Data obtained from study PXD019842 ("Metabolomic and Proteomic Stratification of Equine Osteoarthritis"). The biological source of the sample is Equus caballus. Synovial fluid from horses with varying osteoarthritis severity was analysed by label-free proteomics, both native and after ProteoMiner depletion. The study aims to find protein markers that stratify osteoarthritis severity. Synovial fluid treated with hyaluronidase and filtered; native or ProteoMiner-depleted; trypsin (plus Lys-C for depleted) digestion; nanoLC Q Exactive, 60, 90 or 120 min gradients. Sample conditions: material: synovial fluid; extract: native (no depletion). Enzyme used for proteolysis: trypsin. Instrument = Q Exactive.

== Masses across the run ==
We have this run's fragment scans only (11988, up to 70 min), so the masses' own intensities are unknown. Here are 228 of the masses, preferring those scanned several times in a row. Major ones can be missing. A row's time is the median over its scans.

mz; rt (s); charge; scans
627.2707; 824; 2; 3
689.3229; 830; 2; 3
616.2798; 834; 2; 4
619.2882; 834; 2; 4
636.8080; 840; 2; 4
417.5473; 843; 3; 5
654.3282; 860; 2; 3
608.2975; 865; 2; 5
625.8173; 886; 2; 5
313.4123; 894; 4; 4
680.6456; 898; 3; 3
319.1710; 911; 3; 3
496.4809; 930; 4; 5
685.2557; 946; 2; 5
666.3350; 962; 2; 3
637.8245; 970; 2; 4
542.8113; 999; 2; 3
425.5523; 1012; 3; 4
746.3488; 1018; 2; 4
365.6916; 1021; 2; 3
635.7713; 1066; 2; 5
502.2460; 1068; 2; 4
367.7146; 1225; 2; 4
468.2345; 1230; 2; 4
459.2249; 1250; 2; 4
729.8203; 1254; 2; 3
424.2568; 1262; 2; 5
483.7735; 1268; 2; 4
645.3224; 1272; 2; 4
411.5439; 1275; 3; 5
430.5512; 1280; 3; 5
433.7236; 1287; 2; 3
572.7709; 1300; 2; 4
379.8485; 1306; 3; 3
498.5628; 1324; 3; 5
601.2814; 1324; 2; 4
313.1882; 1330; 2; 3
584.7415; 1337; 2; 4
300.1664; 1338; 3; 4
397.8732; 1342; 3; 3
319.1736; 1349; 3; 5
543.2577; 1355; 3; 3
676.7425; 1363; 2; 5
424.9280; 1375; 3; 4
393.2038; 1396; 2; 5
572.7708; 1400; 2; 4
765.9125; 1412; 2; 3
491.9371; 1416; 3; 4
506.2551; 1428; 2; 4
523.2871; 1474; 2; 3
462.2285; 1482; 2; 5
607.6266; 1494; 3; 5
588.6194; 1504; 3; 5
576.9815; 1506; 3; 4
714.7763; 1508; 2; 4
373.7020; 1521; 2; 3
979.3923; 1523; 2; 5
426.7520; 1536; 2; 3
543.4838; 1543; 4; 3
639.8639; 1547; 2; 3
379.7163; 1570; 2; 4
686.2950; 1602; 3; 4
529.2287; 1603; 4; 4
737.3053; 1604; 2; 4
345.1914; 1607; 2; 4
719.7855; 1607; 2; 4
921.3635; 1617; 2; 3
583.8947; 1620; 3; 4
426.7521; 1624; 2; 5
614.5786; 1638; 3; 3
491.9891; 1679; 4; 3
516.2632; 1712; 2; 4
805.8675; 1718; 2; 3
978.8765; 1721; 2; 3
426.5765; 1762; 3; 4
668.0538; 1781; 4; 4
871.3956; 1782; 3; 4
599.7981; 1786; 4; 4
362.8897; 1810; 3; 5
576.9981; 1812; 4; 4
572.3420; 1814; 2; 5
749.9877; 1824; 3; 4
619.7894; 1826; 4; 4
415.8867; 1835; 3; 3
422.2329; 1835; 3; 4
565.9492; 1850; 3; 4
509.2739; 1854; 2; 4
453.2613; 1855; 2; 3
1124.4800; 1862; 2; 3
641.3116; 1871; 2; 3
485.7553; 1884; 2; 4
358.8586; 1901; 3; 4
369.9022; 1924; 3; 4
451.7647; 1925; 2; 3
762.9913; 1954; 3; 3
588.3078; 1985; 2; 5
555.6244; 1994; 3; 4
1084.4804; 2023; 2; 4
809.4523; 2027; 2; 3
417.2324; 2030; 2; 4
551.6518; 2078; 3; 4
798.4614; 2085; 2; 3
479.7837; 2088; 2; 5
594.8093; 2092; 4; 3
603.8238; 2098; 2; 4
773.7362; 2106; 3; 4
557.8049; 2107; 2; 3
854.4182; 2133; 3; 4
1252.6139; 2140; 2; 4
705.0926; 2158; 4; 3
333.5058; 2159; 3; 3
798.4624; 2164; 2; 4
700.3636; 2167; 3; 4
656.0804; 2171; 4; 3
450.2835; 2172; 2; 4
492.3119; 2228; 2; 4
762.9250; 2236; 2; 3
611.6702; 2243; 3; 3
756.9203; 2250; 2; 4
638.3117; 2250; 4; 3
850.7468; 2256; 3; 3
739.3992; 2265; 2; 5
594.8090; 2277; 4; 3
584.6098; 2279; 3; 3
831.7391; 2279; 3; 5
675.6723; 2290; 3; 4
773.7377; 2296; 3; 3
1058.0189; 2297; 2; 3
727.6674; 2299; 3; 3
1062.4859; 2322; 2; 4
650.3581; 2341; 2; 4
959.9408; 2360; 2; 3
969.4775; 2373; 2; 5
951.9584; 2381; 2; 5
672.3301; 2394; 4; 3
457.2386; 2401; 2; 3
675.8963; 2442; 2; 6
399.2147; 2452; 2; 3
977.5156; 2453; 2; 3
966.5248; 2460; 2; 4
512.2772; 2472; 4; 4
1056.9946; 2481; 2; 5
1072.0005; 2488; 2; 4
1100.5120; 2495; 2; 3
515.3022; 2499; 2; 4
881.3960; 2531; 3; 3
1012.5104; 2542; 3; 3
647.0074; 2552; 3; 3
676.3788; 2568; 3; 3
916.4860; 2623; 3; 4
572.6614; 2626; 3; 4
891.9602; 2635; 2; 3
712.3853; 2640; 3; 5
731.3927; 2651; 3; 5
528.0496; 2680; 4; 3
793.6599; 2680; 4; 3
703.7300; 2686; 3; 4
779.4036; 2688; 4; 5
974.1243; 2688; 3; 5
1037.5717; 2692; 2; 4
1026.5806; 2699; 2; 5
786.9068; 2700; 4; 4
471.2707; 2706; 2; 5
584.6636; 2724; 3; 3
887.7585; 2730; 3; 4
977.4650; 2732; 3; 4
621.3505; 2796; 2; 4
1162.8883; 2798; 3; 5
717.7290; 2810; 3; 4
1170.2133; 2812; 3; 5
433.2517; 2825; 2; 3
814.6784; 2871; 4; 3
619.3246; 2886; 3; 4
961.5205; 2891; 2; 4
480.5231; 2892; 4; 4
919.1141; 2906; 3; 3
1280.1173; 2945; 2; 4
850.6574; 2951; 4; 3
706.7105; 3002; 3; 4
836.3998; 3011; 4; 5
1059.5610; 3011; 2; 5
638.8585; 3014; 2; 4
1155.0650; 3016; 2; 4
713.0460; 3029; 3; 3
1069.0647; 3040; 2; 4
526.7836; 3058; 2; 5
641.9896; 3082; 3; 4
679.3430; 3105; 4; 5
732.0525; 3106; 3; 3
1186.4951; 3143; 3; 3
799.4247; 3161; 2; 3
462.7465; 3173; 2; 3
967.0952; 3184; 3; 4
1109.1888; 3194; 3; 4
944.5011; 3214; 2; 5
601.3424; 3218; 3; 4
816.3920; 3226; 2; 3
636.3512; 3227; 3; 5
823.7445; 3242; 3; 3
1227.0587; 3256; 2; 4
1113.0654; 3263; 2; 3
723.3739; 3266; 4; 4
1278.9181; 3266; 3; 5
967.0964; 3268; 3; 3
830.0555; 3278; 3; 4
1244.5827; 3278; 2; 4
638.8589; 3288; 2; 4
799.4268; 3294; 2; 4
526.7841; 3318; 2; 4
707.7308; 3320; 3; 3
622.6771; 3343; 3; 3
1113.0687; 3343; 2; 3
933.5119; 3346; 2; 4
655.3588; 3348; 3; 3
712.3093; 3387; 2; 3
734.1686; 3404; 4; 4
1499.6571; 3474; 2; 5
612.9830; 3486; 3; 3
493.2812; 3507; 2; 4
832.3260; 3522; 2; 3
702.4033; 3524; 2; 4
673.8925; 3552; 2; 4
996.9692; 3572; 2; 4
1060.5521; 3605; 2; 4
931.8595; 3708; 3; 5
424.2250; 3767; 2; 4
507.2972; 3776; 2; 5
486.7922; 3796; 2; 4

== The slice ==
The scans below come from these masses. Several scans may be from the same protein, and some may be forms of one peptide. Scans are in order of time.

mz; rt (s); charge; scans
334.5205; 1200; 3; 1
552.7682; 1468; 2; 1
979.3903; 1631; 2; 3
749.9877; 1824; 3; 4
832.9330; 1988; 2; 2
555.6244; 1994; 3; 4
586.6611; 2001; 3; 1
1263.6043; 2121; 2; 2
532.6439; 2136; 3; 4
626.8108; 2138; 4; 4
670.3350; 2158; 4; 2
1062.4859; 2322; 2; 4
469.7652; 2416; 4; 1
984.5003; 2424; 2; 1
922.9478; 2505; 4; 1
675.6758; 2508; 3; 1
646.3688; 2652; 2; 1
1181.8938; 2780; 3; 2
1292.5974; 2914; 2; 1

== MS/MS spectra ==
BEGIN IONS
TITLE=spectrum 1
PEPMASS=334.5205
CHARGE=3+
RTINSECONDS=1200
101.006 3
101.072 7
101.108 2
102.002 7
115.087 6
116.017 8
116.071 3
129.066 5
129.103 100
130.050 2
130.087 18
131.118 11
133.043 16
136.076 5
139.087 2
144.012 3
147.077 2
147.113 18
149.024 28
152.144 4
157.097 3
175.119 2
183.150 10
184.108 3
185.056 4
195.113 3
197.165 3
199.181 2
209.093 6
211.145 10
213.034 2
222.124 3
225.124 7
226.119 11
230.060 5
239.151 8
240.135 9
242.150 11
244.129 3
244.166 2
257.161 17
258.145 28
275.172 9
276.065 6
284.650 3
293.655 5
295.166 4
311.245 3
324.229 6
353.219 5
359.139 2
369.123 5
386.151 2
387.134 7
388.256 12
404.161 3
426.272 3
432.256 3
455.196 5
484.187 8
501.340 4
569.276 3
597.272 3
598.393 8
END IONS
Potential peptides:
  C(cam)DKPLLQK (99%)
Protein: Albumin (ALB, P35747)
Peak labels:
y1-H2O: 129.103
y2-NH3: 258.145
y1-NH3: 130.087
y1: 147.113
y2-H2O: 257.161
a1: 133.043
y3: 388.256
y2: 275.172
y5: 598.393
b4-NH3: 484.187
b3-NH3: 387.134
imm. Q: 101.072
b2: 276.065
internal PLL: 324.229
y4: 501.340
b5-NH3: 597.272
b3: 404.161
b3-H2O: 386.151
imm. K: 101.108

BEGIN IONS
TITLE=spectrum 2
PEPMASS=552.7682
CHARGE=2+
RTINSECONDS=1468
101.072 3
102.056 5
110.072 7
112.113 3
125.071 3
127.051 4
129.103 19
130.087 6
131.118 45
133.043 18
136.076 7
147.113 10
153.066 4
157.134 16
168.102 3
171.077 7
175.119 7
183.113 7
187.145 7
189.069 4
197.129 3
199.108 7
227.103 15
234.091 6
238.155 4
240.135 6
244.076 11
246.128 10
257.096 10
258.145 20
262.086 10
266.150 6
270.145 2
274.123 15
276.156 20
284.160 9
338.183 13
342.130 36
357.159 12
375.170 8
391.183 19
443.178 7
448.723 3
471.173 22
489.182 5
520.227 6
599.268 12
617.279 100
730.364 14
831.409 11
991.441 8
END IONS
Potential peptides:
  IC(cam)TLPEDEK (99%)
Protein: Albumin (ALB, P35747)
Peak labels:
y5: 617.279
internal PED: 342.130
internal PEDE: 471.173
y2: 276.156
y2-H2O: 258.145
y3: 391.183
y1-H2O: 129.103
imm. C(cam): 133.043
b2: 274.123
internal PE: 227.103
y6: 730.364
y5-H2O: 599.268
b3-H2O: 357.159
internal C(cam)T-H2O: 244.076
y7: 831.409
a2: 246.128
internal C(cam)T: 262.086
y1: 147.113
y8: 991.441
b3: 375.170
internal PE-CO: 199.108
y4: 520.227
y1-NH3: 130.087
internal C(cam)T-CO: 234.091
imm. E: 102.056

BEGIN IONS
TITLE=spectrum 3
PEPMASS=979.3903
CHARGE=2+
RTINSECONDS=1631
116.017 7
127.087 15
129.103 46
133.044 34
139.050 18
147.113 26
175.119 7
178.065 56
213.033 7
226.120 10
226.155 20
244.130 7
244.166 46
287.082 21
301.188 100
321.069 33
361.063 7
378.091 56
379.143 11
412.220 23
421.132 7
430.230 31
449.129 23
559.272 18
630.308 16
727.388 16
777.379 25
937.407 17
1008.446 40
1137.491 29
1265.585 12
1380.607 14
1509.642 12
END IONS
Potential peptides:
  C(cam)C(cam)GAEDKEAC(cam)FAEEGPK (99%)
Protein: a variant or close relative of Albumin (ALB, P35747)
Peak labels:
y3: 301.188
b3: 378.091
y1-H2O: 129.103
y2: 244.166
y9: 1008.446
a1: 133.044
b2: 321.069
y4: 430.230
y10: 1137.491
y1: 147.113
y7: 777.379
y4-H2O: 412.220
b4: 449.129
y2-H2O: 226.155
y5: 559.272
y8: 937.407
y6: 630.308
y12: 1380.607
y13: 1509.642
y11: 1265.585
internal AC(cam)F: 379.143
a4: 421.132
internal DK: 244.130

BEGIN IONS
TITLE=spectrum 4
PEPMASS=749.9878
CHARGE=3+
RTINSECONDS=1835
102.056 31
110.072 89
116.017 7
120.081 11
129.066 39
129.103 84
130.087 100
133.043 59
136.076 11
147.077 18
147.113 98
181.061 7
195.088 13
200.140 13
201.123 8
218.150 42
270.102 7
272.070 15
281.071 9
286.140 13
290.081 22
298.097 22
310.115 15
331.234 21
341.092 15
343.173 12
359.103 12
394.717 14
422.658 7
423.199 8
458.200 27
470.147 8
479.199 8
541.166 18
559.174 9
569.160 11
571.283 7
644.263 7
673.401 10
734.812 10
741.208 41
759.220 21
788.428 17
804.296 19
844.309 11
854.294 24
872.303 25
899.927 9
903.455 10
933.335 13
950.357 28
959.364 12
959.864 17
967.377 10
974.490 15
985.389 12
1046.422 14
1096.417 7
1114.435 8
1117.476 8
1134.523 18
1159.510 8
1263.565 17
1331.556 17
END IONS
Potential peptides:
  EC(cam)C(cam)HGDLLEC(cam)ADDRADLAK (99%)
Protein: Albumin (ALB, P35747)
Peak labels:
y1-NH3: 130.087
y1: 147.113
imm. H: 110.072
y1-H2O: 129.103
imm. C(cam): 133.043
y2: 218.150
b6-H2O: 741.208
a1: 102.056
b16-H2O(2+): 950.357
internal ADDR: 458.200
b7: 872.303
b7-H2O: 854.294
internal C(cam)H: 298.097
b2: 290.081
y3: 331.234
b6: 759.220
y10: 1134.523
y11: 1263.565
b16(2+) 13C: 959.864
y7: 788.428
b2-H2O: 272.070
internal HGD: 310.115
y9: 974.490
y7(2+): 394.717
y2-H2O: 200.140
internal HG: 195.088
internal GDL: 286.140
internal DRA: 343.173
b16(2+): 959.364
b8: 985.389
b4-H2O: 569.160
a7: 844.309
b8-H2O: 967.377
y6: 673.401
y8: 903.455
y16(2+): 899.927
internal C(cam)HGD: 470.147
internal HGDL: 423.199
b9: 1114.435
y2-NH3: 201.123
internal C(cam)H-CO: 270.102
b9-H2O: 1096.417

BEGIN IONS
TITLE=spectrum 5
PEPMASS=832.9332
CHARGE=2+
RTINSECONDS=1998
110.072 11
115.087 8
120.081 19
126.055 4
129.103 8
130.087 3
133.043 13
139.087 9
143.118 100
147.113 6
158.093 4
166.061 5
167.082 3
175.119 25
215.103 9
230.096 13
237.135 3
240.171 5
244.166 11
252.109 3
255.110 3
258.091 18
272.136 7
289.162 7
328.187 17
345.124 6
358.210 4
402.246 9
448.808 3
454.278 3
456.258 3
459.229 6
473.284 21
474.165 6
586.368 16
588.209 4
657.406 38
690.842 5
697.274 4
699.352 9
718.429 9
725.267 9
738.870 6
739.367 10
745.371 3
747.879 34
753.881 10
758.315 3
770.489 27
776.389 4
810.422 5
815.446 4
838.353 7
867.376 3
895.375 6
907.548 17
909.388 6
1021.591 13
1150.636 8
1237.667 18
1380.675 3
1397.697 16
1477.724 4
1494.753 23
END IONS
Potential peptides: no confident match

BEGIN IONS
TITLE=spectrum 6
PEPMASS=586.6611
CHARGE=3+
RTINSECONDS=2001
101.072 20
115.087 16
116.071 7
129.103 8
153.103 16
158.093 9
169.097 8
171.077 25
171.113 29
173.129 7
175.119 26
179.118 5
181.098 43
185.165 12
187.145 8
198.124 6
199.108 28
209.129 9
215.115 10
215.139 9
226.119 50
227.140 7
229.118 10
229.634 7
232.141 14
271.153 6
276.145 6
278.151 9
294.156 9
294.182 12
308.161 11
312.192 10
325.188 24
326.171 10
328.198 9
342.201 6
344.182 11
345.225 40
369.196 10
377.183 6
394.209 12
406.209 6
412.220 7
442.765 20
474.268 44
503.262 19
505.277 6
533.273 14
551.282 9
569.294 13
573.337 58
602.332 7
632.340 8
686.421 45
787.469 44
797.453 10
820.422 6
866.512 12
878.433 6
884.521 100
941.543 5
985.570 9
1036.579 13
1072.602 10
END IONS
Potential peptides:
  K(hex)APQVSTPTLVEIGR (90%)
Protein: Albumin (ALB, P35747)
Peak labels:
y8: 884.521
y5: 573.337
internal PQ: 226.119
y6: 686.421
y4: 474.268
y7: 787.469
internal TP-H2O: 181.098
y3: 345.225
internal IG: 171.113
internal TP: 199.108
y1: 175.119
internal PQV: 325.188
y8(2+): 442.765
imm. Q: 101.072
y2: 232.141
b4-H2O: 569.294
y8-H2O: 866.512
internal PTL-H2O: 294.182
b2-H2O: 344.182
y2-NH3: 215.115
internal VE: 229.118
y10: 1072.602
internal PTL: 312.192
y9: 985.570
b4(2+): 294.156
internal TL: 215.139
y1-NH3: 158.093
y3-NH3: 328.198
internal TL-CO: 187.145
internal AP: 169.097
internal PQVS: 412.220
internal PQ-CO: 198.124
internal LVE: 342.201

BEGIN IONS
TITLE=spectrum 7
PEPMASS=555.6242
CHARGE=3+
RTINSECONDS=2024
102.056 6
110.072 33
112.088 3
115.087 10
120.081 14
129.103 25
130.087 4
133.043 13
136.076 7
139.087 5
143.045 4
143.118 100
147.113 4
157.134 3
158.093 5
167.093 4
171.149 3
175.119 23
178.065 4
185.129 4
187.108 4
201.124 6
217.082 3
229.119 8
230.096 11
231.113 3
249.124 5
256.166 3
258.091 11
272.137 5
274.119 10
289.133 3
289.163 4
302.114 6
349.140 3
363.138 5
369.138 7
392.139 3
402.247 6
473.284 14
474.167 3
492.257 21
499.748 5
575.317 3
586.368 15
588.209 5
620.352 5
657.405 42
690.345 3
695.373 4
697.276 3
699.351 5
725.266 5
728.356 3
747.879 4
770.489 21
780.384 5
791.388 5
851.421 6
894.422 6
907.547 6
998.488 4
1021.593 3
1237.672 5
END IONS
Potential peptides: no reliable match

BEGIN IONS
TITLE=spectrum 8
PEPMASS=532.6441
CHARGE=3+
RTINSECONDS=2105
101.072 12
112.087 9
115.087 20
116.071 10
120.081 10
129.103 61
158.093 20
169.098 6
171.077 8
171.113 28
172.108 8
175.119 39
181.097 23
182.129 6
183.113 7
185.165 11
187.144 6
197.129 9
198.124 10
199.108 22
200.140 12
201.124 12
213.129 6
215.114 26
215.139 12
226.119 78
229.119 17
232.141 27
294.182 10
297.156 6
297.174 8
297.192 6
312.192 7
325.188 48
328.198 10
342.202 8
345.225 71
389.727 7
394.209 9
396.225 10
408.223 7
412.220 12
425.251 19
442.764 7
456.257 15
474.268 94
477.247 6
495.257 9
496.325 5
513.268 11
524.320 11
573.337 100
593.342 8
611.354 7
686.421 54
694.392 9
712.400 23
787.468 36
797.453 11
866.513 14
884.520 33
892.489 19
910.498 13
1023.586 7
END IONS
Against scan 6, this peptide measures about 162.05 Da lighter. Recurring here: scan 6's y2, y3, y4, y5, y6, y7, y8 and y8(2+). Shifted by that mass, divided by the ion's charge: scan 6's b4(2+) to 213.129.
Potential peptides:
  KAPQVSTPTLVEIGR (99%)
Protein: Albumin (ALB, P35747)
Peak labels:
y5: 573.337
y4: 474.268
internal PQ: 226.119
y3: 345.225
y6: 686.421
internal PQV: 325.188
y1: 175.119
y7: 787.468
y8: 884.520
internal IG: 171.113
y2: 232.141
y2-NH3: 215.114
b7: 712.400
internal TP-H2O: 181.097
internal TP: 199.108
y1-NH3: 158.093
b4: 425.251
b9-H2O: 892.489
internal VE: 229.119
y4-H2O: 456.257
y8-H2O: 866.513
b9: 910.498
internal TL: 215.139
imm. Q: 101.072
internal PQVS: 412.220
b2: 200.140
internal VE-CO: 201.124
internal PQVST: 513.268
b5: 524.320
internal PQ-CO: 198.124
internal PTL-H2O: 294.182
y3-NH3: 328.198
b8-H2O(2+): 396.225
internal TL-H2O: 197.129
imm. R-NH3: 112.087
b7-H2O: 694.392
internal LVE: 342.202
b6-H2O(2+): 297.174
b6-H2O: 593.342
internal PTL: 312.192
b2-NH3: 183.113
y8(2+): 442.764
b10: 1023.586
b4-NH3: 408.223
b6: 611.354
b4(2+): 213.129
b3: 297.192
internal AP: 169.098
internal APQ: 297.156
b2-H2O: 182.129
internal TL-CO: 187.144
a5: 496.325

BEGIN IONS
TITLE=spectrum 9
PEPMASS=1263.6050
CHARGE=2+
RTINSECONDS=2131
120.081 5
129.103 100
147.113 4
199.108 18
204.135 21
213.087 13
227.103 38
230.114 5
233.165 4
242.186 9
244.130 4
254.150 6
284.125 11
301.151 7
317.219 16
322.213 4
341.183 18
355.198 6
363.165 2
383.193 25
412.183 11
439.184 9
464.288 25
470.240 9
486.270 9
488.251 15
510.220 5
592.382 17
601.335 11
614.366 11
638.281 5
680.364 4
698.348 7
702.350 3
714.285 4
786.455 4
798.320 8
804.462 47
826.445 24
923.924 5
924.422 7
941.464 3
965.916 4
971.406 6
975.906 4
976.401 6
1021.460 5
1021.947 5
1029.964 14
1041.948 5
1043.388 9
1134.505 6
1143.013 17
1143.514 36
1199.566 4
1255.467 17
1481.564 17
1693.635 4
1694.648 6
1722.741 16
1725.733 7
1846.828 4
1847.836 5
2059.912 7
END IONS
Potential peptides:
  LKPEPDAQC(cam)AAFQEDPDKFLGK with a sodium ion in place of a proton (+21.982 Da) (unlocalised) (40%)
Protein: Albumin (ALB, P35747), if the peptide is right
Peak labels:
y1-H2O: 129.103
y7: 804.462
y20(2+) 13C: 1143.514
y4: 464.288
y2: 204.135
internal PDK: 341.183
y5: 592.382
y20(2+): 1143.013
y3: 317.219
b15: 1722.741
internal PDKF: 488.251
y18(2+): 1029.964
internal PDKFL: 601.335
internal PDA: 284.125
internal PDAQ: 412.183
internal PEPD: 439.184
b2: 242.186
y16(2+) 13C: 924.422
internal KPE: 355.198
y20-NH3(2+): 1134.505
y16 13C: 1847.836
internal PEPDAQ: 638.281
imm. F: 120.081
y16(2+): 923.924
internal PEPDA: 510.220
b3-NH3: 322.213
y1: 147.113
y16: 1846.828
y7-H2O: 786.455
b6: 680.364
y8: 941.464

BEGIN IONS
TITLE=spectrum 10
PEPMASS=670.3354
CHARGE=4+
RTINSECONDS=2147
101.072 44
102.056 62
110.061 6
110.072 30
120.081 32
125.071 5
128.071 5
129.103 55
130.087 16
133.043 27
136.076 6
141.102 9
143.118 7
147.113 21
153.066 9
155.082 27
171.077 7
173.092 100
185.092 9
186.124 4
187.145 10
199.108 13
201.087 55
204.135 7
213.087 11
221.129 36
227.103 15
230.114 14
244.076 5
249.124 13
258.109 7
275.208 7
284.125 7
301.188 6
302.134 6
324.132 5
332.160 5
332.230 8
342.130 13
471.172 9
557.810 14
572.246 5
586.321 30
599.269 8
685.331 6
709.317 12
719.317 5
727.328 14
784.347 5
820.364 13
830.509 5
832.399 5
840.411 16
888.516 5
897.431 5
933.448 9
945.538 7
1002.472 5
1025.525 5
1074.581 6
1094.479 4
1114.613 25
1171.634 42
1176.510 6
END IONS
Potential peptides:
  AETFTFHADIC(cam)TLPEDEKQIK(cam)K (15%)
  AETFTFHADIC(cam)TLPEDEK(cam)QIKK (15%)
  AETFTFHADIC(cam)TLPEDE(cam)KQIKK (10%)
Positional isomers that this scan does not fully resolve.
Protein: Albumin (ALB, P35747), if the peptide is right
Peak labels (top candidate):
a2: 173.092
imm. E: 102.056
b2: 201.087
y1-H2O: 129.103
imm. Q: 101.072
y9: 1171.634
imm. F: 120.081
y9(2+): 586.321
imm. H: 110.072
imm. C(cam): 133.043
y1: 147.113
y1-NH3: 130.087
internal PEDEKQ: 727.328
internal PED: 342.130
internal PEDE: 471.172
internal PEDEK: 599.269
y2: 332.230
b3-H2O: 284.125
y7: 945.538
y8: 1074.581
b3: 302.134
internal HAD: 324.132
y6: 830.509

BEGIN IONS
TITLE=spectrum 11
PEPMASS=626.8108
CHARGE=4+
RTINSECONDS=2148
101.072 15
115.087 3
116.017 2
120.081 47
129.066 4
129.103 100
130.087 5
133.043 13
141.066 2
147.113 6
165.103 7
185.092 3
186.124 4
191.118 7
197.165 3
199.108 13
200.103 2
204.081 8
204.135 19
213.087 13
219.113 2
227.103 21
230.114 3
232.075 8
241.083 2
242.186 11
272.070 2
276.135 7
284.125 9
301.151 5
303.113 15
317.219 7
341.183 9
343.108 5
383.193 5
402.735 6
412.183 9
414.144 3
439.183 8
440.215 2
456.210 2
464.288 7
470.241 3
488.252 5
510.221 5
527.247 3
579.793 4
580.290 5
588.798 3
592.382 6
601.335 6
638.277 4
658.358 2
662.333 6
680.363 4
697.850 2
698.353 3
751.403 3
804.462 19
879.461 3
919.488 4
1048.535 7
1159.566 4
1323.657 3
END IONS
Potential peptides:
  LKPEPDAQC(cam)AAFQEDPDKFLGK (99%)
Protein: Albumin (ALB, P35747)
Peak labels:
y1-H2O: 129.103
imm. F: 120.081
y7: 804.462
y2: 204.135
imm. Q: 101.072
internal C(cam)AA: 303.113
imm. C(cam): 133.043
b2: 242.186
internal PDA: 284.125
internal PDK: 341.183
internal PDAQ: 412.183
internal PEPD: 439.183
y4: 464.288
y9: 1048.535
y3: 317.219
internal PDKFL: 601.335
y1: 147.113
y7(2+): 402.735
y11(2+): 662.333
y5: 592.382
y1-NH3: 130.087
y10-NH3(2+): 580.290
internal PEPDA: 510.221
internal PDKF: 488.252
y8: 919.488
b6: 680.363
internal PEPDAQ: 638.277
y2-H2O: 186.124
y10-NH3: 1159.566
y10-H2O(2+): 579.793
b7: 751.403
y12(2+) 13C: 698.353
b8: 879.461
y10(2+): 588.798
y11: 1323.657
internal DPDK: 456.210
internal PDKFLG: 658.358
y12(2+): 697.850

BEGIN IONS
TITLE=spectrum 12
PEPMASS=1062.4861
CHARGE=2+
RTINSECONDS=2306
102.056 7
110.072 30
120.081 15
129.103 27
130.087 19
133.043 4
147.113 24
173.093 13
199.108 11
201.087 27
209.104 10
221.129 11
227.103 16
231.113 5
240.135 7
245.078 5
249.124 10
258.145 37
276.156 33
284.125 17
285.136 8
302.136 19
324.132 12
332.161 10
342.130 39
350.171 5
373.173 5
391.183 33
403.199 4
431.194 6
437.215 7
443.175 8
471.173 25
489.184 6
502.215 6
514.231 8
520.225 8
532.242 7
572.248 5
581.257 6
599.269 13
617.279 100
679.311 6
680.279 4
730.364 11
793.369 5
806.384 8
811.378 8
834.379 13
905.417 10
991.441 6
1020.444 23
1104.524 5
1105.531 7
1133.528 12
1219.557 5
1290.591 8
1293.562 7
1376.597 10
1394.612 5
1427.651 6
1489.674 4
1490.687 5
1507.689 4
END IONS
Compared with scan 2, this peptide measures about 1019.44 Da heavier. Shared peaks include that scan's y1, y2, y3, y4, y5, y6 and y8. Shifted by that mass: scan 2's b2 to 1293.562 (b11 here), b3 to 1394.612 (b12 here).
Potential peptides:
  AETFTFHADIC(cam)TLPEDEK (99%)
Protein: Albumin (ALB, P35747)
Peak labels:
y5: 617.279
internal PED: 342.130
y2-H2O: 258.145
y3: 391.183
y2: 276.156
imm. H: 110.072
b2: 201.087
y1-H2O: 129.103
internal PEDE: 471.173
y1: 147.113
b9: 1020.444
y1-NH3: 130.087
b3: 302.136
b3-H2O: 284.125
internal PE: 227.103
imm. F: 120.081
b7: 834.379
a2: 173.093
y5-H2O: 599.269
b10: 1133.528
internal HAD: 324.132
internal PE-CO: 199.108
y6: 730.364
internal TF-CO: 221.129
b12-H2O: 1376.597
internal TFT-H2O: 332.161
internal TF: 249.124
b8: 905.417
internal HA: 209.104
y11: 1290.591
y4: 520.225
internal FH: 285.136
a7: 806.384
b11: 1293.562
internal HADI: 437.215
b5-H2O: 532.242
imm. E: 102.056
a10: 1105.531
b4-H2O: 431.194
y12: 1427.651
y8: 991.441
y4-H2O: 502.215
b6-H2O: 679.311
internal TF-H2O: 231.113
y10: 1219.557
internal TFT: 350.171
y9: 1104.524
y3-H2O: 373.173
b13-H2O 13C: 1490.687
internal ED: 245.078
b12: 1394.612
b13: 1507.689
imm. C(cam): 133.043
b13-H2O: 1489.674

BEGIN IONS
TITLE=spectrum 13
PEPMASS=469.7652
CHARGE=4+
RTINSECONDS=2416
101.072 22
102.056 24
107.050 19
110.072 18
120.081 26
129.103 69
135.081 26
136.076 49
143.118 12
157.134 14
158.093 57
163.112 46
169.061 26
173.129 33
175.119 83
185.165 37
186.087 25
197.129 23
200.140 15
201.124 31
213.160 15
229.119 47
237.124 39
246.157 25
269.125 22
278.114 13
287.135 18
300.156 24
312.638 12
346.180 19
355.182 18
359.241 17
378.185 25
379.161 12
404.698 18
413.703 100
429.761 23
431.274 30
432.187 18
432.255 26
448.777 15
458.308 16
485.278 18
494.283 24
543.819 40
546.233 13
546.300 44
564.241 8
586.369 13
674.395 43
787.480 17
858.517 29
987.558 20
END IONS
Potential peptides:
  (cam)-GATYNIIVEALKDQKR (70%)
Protein: Fibronectin (FN1, Q28377), if the peptide is right
Peak labels:
y1: 175.119
a2: 158.093
imm. Y: 136.076
y4: 546.300
y5: 674.395
y9(2+): 543.819
y3: 431.274
y7: 858.517
b2: 186.087
y8(2+): 494.283
imm. E: 102.056
internal VEA: 300.156
y7(2+): 429.761
imm. Q: 101.072
b3-H2O: 269.125
y8: 987.558
b3: 287.135
y8-H2O(2+): 485.278
b4-H2O: 432.187
y6: 787.480
b5-H2O: 546.233
internal TYN: 379.161
b5: 564.241

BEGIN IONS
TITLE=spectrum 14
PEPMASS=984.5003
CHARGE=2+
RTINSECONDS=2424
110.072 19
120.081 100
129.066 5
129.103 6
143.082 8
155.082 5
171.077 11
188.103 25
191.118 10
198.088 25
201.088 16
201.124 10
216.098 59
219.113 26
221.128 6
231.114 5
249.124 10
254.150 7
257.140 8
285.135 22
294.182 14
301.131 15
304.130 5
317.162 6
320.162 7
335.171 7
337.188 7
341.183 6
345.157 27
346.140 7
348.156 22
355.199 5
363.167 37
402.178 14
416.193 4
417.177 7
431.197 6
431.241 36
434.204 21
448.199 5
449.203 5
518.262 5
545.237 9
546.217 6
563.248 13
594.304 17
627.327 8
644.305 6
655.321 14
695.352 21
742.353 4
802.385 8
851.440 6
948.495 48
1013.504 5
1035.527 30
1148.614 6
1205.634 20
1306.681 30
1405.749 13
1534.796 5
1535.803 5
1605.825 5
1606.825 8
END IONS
Potential peptides:
  NTFAEVTGLSPGVTYHFK (99%)
Protein: Fibronectin (FN1, Q28377)
Peak labels:
imm. F: 120.081
b2: 216.098
y8: 948.495
b3: 363.167
y3: 431.241
y9: 1035.527
y12: 1306.681
b3-H2O: 345.157
internal FA: 219.113
b2-H2O: 198.088
a2: 188.103
internal FAE: 348.156
internal HF: 285.135
b4: 434.204
y5: 695.352
y11: 1205.634
imm. H: 110.072
y4: 594.304
internal AE: 201.088
internal YH: 301.131
internal TYH: 402.178
internal PGVTYH: 655.321
y2: 294.182
y13: 1405.749
b5: 563.248
internal FA-CO: 191.118
internal VT: 201.124
internal TF: 249.124
b5-H2O: 545.237
internal HF-CO: 257.140
y15 13C: 1606.825
internal PGV: 254.150
a3: 335.171
b4-NH3: 417.177
internal TFA: 320.162
b3-NH3: 346.140
internal TF-CO: 221.128
y1-H2O: 129.103
internal SPGV: 341.183
b6-H2O: 644.305
b5-NH3: 546.217
y7: 851.440
y10: 1148.614
internal TF-H2O: 231.114
y14 13C: 1535.803
internal PGVTY: 518.262
internal GLSP: 355.199
y14: 1534.796
internal TFAE: 449.203
y15: 1605.825
internal PG: 155.082
internal YHF: 448.199
b4-H2O: 416.193

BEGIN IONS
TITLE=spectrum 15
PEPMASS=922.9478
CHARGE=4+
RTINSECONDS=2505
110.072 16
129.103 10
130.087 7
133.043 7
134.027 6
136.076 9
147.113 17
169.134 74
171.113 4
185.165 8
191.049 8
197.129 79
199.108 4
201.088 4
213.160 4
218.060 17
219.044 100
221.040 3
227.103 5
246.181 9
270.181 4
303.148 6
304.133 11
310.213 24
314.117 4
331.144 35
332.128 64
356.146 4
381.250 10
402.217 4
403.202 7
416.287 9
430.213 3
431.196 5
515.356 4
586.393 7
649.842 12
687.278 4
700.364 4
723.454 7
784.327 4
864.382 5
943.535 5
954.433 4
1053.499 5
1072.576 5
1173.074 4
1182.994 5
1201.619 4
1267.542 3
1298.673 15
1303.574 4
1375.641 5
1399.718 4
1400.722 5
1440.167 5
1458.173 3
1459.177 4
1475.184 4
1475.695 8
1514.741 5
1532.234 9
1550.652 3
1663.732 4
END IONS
Potential peptides:
  C(cam)GLVPVLAEN(deam)YETRPGSAC(cam)VDTPEEGYHAVAVVK (85%)
Protein: a variant or close relative of Serotransferrin (TF, P27425)
Peak labels:
b3: 331.144
internal LVP: 310.213
b2: 218.060
y1: 147.113
imm. H: 110.072
y12: 1298.673
y12(2+): 649.842
y1-H2O: 129.103
internal PVLA: 381.250
y2: 246.181
y28(2+): 1532.234
imm. Y: 136.076
y4: 416.287
y27(2+): 1475.695
y6: 586.393
y1-NH3: 130.087
y7: 723.454
a1: 133.043
a3: 303.148
y9: 943.535
y25(2+): 1375.641
y10: 1072.576
y14: 1514.741
y13 13C: 1400.722
y26(2+): 1440.167
y13: 1399.718
internal PEE: 356.146
y13(2+): 700.364
y5: 515.356
internal GLV: 270.181
a4: 402.217
y11: 1201.619
b4: 430.213

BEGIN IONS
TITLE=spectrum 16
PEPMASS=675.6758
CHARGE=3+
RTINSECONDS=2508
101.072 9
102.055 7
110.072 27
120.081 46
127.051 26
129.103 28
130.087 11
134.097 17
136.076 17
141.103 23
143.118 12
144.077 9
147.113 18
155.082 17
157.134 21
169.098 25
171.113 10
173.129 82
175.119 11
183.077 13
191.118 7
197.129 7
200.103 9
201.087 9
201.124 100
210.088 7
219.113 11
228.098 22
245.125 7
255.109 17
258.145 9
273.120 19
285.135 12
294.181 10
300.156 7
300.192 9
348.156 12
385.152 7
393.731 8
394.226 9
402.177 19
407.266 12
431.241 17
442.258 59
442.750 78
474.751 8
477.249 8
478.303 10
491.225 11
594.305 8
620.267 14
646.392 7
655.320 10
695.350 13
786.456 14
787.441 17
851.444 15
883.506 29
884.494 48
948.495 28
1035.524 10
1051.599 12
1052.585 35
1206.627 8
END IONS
Compared with scan 14, the neutral mass is about 57.02 Da heavier. The peaks in common include scan 14's y2, y3, y4, y5, y7, y8 and y9. Moved by the same mass: scan 14's b2 to 273.120, b4 to 491.225, b5 to 620.267.
Potential peptides:
  (cam)-NTFAEVTGLSPGVTYHFK (70%)
Protein: Fibronectin (FN1, Q28377), if the peptide is right
Peak labels:
imm. F: 120.081
y1-H2O: 129.103
y8: 948.495
imm. H: 110.072
b2: 273.120
b3-H2O: 402.177
y1: 147.113
y3: 431.241
imm. Y: 136.076
b2-H2O: 255.109
y7: 851.444
b5: 620.267
y5: 695.350
internal FAE: 348.156
b4: 491.225
y1-NH3: 130.087
y2: 294.181
internal PGVTYH: 655.320
y9: 1035.524
internal VTG: 258.145
a1: 144.077
y8(2+): 474.751
y4: 594.305
a2: 245.125
imm. E: 102.055
internal AEV: 300.156

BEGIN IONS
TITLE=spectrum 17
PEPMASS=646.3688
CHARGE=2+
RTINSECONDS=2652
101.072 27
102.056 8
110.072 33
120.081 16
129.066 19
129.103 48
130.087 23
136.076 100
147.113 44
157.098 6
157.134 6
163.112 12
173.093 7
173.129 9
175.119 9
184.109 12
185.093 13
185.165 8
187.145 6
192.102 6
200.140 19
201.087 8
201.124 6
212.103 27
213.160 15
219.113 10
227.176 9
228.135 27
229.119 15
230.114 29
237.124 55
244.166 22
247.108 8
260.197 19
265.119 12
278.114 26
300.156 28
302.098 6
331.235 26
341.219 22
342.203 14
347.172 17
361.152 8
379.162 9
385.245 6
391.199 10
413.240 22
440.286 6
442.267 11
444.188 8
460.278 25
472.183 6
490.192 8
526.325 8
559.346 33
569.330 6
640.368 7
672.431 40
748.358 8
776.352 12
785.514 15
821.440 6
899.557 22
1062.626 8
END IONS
Potential peptides:
  GATYNIIVEALK (99%)
Protein: Fibronectin (FN1, Q28377)
Peak labels:
imm. Y: 136.076
internal TY-CO: 237.124
y1-H2O: 129.103
y1: 147.113
y6: 672.431
y5: 559.346
b3: 230.114
internal VEA: 300.156
internal NI: 228.135
b3-H2O: 212.103
a2: 101.072
y3: 331.235
internal YN: 278.114
y4: 460.278
y1-NH3: 130.087
y8: 899.557
internal IVEA: 413.240
internal NII: 341.219
internal NI-CO: 200.140
y2: 260.197
b2: 129.066
internal IV: 213.160
y7: 785.514
internal VE: 229.119
internal IVE: 342.203
internal TY: 265.119
y4-H2O: 442.267
internal YNI: 391.199
internal II: 227.176
internal TYN: 379.162
internal TYN-H2O: 361.152
internal IV-CO: 185.165
internal EA: 201.087
y9: 1062.626
b5-NH3: 490.192
imm. E: 102.056
internal TY-H2O: 247.108
internal AT: 173.093
internal VE-CO: 201.124
internal NIIV: 440.286

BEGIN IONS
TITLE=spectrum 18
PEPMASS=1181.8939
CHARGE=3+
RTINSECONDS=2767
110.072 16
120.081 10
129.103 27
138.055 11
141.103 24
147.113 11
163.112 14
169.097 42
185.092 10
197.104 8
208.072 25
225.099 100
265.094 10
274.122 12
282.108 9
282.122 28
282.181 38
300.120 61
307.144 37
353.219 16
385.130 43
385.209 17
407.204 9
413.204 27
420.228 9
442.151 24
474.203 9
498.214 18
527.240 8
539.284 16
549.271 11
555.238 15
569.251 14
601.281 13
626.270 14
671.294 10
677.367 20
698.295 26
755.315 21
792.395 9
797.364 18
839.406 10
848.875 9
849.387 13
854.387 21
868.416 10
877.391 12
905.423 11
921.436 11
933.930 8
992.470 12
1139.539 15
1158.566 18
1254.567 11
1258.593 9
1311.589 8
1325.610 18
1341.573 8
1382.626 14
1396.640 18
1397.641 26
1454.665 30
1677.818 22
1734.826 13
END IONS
Potential peptides:
  SHC(cam)IAEVK(cam)EDDLPSDLPALAADFAEDKEIC(cam)K (15%)
  SHC(cam)IAEVKE(cam)DDLPSDLPALAADFAEDKEIC(cam)K (15%)
  SHC(cam)IAE(cam)VKEDDLPSDLPALAADFAEDKEIC(cam)K (15%)
  SHC(cam)IAEVKED(cam)DLPSDLPALAADFAEDKEIC(cam)K (10%)
Positional isomers that this scan does not fully resolve.
Protein: Albumin (ALB, P35747), if the peptide is right
Peak labels (top candidate):
b2: 225.099
internal PSD: 300.120
b3: 385.130
internal PA: 169.097
internal LPA: 282.181
y2: 307.144
b12: 1454.665
internal DLPS: 413.204
y1-H2O: 129.103
y12 13C: 1397.641
b6: 698.295
internal PA-CO: 141.103
y15: 1677.818
y5: 677.367
b7: 797.364
y12: 1396.640
b4: 498.214
y11: 1325.610
internal PALA: 353.219
imm. H: 110.072
internal PALAAD: 539.284
y9: 1139.539
b5: 569.251
y8: 992.470
b15(2+): 877.391
internal C(cam)I: 274.122
y4: 549.271
y1: 147.113
y7: 921.436
y10: 1254.567
internal PS: 185.092
b11(2+): 671.294
imm. F: 120.081
y15(2+): 839.406
internal PSD-H2O: 282.108
y6: 792.395
internal C(cam)IAE: 474.203
y3: 420.228
a2: 197.104
b11: 1341.573
b16(2+): 933.930

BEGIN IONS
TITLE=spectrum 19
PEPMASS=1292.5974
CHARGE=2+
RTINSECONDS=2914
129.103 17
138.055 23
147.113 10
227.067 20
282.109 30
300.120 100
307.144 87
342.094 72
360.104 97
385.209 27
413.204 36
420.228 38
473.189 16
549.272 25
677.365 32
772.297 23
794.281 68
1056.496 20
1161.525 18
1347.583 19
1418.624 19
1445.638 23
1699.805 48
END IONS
Potential peptides:
  EDDLPSDLPALAADFAEDKEIC(cam)K + a sodium ion in place of a proton (+21.982 Da) (site open) (90%)
Protein: Albumin (ALB, P35747)
Peak labels:
internal PSD: 300.120
b3: 360.104
y2: 307.144
b3-H2O: 342.094
y15: 1699.805
y3: 420.228
internal DLPS: 413.204
y5: 677.365
internal PSD-H2O: 282.109
y4: 549.272
b7: 772.297
b2-H2O: 227.067
y19(2+): 1056.496
y12: 1418.624
y11: 1347.583
y9: 1161.525
y1-H2O: 129.103
b4: 473.189
y1: 147.113

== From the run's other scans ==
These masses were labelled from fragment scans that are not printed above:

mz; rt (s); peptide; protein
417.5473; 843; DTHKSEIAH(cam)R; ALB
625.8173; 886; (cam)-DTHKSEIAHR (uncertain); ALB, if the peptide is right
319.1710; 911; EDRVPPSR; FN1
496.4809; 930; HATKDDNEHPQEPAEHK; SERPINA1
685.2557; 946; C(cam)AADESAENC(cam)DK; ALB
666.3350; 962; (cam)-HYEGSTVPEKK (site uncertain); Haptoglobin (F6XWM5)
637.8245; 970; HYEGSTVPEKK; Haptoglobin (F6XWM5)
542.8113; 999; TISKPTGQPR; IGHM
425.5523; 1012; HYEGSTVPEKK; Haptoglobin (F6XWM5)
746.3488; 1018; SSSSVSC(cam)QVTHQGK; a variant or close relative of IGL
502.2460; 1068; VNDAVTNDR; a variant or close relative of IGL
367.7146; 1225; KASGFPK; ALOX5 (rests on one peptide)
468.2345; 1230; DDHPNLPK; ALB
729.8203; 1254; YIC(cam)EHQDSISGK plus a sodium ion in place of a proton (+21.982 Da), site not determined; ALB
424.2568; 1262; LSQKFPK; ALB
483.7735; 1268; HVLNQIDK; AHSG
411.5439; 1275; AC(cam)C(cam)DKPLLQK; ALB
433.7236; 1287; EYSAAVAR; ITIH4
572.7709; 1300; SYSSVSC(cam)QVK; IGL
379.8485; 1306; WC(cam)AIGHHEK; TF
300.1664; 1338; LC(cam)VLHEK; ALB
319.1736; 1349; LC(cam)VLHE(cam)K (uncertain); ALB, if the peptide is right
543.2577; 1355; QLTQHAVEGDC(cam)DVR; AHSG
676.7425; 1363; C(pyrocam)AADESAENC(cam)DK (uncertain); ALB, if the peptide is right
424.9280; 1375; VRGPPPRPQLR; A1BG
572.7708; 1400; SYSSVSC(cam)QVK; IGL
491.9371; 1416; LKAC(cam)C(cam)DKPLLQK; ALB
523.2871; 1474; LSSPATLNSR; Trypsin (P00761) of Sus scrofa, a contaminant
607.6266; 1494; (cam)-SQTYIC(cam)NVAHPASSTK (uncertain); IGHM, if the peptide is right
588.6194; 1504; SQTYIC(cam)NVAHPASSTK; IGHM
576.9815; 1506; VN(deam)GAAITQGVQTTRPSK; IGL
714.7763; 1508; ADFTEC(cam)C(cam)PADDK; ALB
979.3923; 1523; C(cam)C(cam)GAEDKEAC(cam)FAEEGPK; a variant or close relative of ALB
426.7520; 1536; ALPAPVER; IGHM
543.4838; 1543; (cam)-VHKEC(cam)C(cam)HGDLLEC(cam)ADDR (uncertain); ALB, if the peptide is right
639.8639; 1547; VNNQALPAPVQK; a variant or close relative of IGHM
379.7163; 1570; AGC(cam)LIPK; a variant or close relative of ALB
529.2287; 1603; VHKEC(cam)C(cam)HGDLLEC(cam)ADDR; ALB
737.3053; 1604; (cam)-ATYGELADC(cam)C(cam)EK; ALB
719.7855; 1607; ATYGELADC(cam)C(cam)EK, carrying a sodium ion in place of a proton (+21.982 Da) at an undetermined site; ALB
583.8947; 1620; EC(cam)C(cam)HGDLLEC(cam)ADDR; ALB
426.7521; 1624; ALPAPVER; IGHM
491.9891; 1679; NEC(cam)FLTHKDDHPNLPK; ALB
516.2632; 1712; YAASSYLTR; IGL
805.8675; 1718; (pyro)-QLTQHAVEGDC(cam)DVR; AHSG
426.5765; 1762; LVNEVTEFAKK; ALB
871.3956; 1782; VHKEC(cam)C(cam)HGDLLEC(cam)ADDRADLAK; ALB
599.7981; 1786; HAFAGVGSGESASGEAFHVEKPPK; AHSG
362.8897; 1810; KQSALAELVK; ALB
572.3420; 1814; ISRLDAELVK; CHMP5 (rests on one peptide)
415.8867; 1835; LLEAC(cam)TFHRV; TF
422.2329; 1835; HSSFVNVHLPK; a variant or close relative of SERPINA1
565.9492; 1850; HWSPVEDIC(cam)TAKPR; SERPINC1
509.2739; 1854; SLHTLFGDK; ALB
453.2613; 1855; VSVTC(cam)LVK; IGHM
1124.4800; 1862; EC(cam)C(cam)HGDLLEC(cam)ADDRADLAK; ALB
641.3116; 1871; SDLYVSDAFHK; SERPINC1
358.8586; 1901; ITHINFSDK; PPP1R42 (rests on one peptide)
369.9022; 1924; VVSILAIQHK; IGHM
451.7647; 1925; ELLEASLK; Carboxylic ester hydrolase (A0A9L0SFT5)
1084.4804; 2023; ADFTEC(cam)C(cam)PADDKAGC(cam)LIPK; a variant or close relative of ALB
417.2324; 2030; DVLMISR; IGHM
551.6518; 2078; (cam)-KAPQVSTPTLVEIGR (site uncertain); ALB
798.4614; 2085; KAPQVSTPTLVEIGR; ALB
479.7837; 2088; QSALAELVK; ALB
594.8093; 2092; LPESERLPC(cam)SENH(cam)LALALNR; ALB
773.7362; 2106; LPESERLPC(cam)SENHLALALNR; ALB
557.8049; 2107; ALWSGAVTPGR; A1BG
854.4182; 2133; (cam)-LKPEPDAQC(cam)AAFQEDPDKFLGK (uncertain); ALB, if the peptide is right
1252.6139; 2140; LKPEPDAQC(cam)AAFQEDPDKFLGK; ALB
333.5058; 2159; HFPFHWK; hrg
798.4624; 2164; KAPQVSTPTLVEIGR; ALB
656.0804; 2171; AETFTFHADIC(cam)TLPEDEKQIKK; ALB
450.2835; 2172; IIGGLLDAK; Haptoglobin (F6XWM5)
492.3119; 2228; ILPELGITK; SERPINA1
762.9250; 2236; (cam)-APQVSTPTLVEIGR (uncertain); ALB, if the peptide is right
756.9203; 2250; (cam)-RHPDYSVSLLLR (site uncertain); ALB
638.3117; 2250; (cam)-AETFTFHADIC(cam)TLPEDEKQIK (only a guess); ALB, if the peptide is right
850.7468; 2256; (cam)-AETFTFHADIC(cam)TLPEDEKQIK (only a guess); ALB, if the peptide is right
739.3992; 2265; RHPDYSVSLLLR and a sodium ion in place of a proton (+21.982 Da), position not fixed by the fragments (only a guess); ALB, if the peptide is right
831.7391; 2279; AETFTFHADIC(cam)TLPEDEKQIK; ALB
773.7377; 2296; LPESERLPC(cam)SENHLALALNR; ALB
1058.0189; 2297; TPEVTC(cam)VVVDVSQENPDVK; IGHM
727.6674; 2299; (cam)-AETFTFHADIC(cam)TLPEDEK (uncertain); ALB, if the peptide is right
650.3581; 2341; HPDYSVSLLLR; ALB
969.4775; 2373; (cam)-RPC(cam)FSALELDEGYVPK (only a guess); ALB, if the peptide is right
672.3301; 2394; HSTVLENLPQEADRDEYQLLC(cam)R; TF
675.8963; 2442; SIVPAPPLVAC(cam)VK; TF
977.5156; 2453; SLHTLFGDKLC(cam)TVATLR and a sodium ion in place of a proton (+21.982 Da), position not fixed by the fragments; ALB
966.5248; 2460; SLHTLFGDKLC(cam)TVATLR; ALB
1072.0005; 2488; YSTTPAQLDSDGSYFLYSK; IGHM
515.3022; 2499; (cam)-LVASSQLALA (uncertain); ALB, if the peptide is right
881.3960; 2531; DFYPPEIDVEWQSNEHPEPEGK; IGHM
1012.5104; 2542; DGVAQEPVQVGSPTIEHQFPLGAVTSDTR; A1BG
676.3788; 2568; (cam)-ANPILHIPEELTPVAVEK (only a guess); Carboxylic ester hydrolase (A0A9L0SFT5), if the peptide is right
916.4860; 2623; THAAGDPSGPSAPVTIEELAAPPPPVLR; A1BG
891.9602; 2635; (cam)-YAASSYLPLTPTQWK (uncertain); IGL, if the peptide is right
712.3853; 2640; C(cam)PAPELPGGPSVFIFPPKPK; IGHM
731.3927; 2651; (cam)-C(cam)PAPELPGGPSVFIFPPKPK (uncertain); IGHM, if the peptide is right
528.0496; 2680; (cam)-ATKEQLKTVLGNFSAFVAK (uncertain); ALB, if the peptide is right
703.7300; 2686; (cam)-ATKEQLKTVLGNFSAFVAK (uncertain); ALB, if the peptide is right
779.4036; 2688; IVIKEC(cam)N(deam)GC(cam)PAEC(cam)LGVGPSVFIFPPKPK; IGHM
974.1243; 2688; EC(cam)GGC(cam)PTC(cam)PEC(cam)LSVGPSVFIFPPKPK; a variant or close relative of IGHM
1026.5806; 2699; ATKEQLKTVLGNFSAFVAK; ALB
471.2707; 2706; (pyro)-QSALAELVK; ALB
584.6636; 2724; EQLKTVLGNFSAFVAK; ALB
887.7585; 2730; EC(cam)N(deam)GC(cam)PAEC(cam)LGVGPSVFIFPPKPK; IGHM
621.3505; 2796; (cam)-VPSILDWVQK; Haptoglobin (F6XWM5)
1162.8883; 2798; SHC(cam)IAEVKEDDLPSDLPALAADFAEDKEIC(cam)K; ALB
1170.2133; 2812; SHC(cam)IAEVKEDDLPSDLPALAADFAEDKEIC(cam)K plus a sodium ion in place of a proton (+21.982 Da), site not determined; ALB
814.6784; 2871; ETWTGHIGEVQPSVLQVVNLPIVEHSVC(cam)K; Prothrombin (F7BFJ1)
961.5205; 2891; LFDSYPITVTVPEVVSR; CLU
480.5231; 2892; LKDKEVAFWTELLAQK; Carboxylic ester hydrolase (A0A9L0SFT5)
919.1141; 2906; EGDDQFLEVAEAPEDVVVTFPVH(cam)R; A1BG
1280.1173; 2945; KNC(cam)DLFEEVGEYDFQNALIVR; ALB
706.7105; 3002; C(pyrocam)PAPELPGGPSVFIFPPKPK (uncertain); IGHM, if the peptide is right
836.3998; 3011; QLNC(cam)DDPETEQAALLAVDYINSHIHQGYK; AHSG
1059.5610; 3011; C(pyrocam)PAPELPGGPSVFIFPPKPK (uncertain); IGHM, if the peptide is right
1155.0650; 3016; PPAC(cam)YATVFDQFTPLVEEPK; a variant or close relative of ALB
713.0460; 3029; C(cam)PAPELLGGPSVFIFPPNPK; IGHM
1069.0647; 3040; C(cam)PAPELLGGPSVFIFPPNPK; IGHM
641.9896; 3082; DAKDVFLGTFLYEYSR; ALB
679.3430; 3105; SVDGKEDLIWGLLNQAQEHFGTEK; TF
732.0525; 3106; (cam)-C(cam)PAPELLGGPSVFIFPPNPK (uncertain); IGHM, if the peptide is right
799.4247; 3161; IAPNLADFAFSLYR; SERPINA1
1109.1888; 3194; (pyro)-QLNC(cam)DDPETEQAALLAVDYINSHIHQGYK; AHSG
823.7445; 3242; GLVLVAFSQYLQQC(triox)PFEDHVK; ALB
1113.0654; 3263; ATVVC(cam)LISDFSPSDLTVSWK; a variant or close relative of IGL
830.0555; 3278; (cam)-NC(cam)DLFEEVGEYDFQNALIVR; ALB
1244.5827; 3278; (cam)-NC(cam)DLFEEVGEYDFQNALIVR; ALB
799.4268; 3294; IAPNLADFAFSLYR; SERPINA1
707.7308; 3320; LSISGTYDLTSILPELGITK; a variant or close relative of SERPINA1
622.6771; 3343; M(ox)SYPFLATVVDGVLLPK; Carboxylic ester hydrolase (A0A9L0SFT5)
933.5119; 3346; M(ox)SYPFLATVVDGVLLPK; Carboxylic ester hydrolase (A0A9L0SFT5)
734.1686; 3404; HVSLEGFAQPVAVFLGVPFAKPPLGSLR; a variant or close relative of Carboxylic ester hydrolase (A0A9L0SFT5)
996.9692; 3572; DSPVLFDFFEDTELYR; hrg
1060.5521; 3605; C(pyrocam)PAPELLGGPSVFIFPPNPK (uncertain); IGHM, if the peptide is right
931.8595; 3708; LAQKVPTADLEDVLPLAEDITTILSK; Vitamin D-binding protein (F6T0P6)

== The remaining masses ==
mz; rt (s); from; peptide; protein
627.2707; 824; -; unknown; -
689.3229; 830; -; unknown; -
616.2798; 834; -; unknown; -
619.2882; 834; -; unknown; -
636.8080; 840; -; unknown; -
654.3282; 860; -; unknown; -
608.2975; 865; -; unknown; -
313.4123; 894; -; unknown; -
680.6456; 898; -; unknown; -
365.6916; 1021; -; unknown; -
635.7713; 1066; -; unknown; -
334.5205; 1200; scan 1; C(cam)DKPLLQK; ALB
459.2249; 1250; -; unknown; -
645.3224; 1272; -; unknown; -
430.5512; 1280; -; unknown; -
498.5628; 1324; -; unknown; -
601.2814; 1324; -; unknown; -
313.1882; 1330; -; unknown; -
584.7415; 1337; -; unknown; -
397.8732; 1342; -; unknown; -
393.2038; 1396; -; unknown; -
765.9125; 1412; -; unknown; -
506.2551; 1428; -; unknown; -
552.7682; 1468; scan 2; IC(cam)TLPEDEK; ALB
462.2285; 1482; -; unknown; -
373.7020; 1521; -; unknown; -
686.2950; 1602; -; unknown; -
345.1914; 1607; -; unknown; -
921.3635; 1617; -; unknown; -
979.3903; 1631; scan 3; C(cam)C(cam)GAEDKEAC(cam)FAEEGPK; a variant or close relative of ALB
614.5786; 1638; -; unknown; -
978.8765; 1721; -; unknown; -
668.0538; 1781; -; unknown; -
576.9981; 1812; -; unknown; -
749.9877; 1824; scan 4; EC(cam)C(cam)HGDLLEC(cam)ADDRADLAK; ALB
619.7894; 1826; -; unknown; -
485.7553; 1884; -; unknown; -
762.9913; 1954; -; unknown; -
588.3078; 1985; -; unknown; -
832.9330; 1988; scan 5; unknown; -
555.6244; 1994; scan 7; unknown; -
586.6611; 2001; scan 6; K(hex)APQVSTPTLVEIGR; ALB
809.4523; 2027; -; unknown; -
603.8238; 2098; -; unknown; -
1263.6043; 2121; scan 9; LKPEPDAQC(cam)AAFQEDPDKFLGK, carrying a sodium ion in place of a proton (+21.982 Da) at an undetermined site (only a guess); ALB, if the peptide is right
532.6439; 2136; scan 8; KAPQVSTPTLVEIGR; ALB
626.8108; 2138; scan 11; LKPEPDAQC(cam)AAFQEDPDKFLGK; ALB
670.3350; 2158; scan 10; AETFTFHADIC(cam)TLPEDEKQIK(cam)K (only a guess); ALB, if the peptide is right
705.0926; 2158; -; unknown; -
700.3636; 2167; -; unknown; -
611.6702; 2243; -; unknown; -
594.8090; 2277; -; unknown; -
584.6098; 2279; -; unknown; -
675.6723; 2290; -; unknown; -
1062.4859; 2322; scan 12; AETFTFHADIC(cam)TLPEDEK; ALB
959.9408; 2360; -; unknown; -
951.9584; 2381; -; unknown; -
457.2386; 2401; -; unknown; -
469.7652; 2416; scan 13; (cam)-GATYNIIVEALKDQKR (uncertain); FN1, if the peptide is right
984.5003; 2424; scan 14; NTFAEVTGLSPGVTYHFK; FN1
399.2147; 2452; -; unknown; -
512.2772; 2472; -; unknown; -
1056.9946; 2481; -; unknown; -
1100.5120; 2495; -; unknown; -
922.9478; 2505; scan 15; C(cam)GLVPVLAEN(deam)YETRPGSAC(cam)VDTPEEGYHAVAVVK; a variant or close relative of TF
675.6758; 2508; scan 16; (cam)-NTFAEVTGLSPGVTYHFK (uncertain); FN1, if the peptide is right
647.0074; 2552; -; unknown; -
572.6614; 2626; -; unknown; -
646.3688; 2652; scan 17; GATYNIIVEALK; FN1
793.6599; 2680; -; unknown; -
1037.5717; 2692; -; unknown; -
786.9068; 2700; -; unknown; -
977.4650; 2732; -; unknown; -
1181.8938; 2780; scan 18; SHC(cam)IAEVK(cam)EDDLPSDLPALAADFAEDKEIC(cam)K (only a guess); ALB, if the peptide is right
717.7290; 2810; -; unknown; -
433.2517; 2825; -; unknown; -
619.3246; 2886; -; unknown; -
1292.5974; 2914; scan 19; EDDLPSDLPALAADFAEDKEIC(cam)K with a sodium ion in place of a proton (+21.982 Da); the site is not settled; ALB
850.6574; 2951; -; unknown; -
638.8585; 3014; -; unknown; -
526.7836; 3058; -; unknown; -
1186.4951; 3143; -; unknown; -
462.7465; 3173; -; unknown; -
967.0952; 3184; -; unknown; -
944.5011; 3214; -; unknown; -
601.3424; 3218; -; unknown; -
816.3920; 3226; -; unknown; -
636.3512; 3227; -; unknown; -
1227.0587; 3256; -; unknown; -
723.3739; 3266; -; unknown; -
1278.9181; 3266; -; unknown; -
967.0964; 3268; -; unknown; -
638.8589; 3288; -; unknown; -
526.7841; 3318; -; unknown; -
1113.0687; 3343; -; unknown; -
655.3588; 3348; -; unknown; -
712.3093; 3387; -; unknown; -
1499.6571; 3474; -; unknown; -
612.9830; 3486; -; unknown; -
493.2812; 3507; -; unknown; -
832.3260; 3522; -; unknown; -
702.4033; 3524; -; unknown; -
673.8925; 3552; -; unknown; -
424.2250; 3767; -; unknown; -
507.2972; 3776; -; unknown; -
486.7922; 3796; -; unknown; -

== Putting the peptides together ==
- Scans 1, 2, 3, 4, 6, 8, 11, 12 and 19: 8 peptides of Albumin (ALB, P35747) or of its close relatives. Scans 9, 10 and 18 may belong here too.
- Scans 14 and 17: 2 peptides of Fibronectin (FN1, Q28377). These scans cover residues 959-976 and 2256-2267 of its 2477 residues. Scans 13 and 16 may belong here too.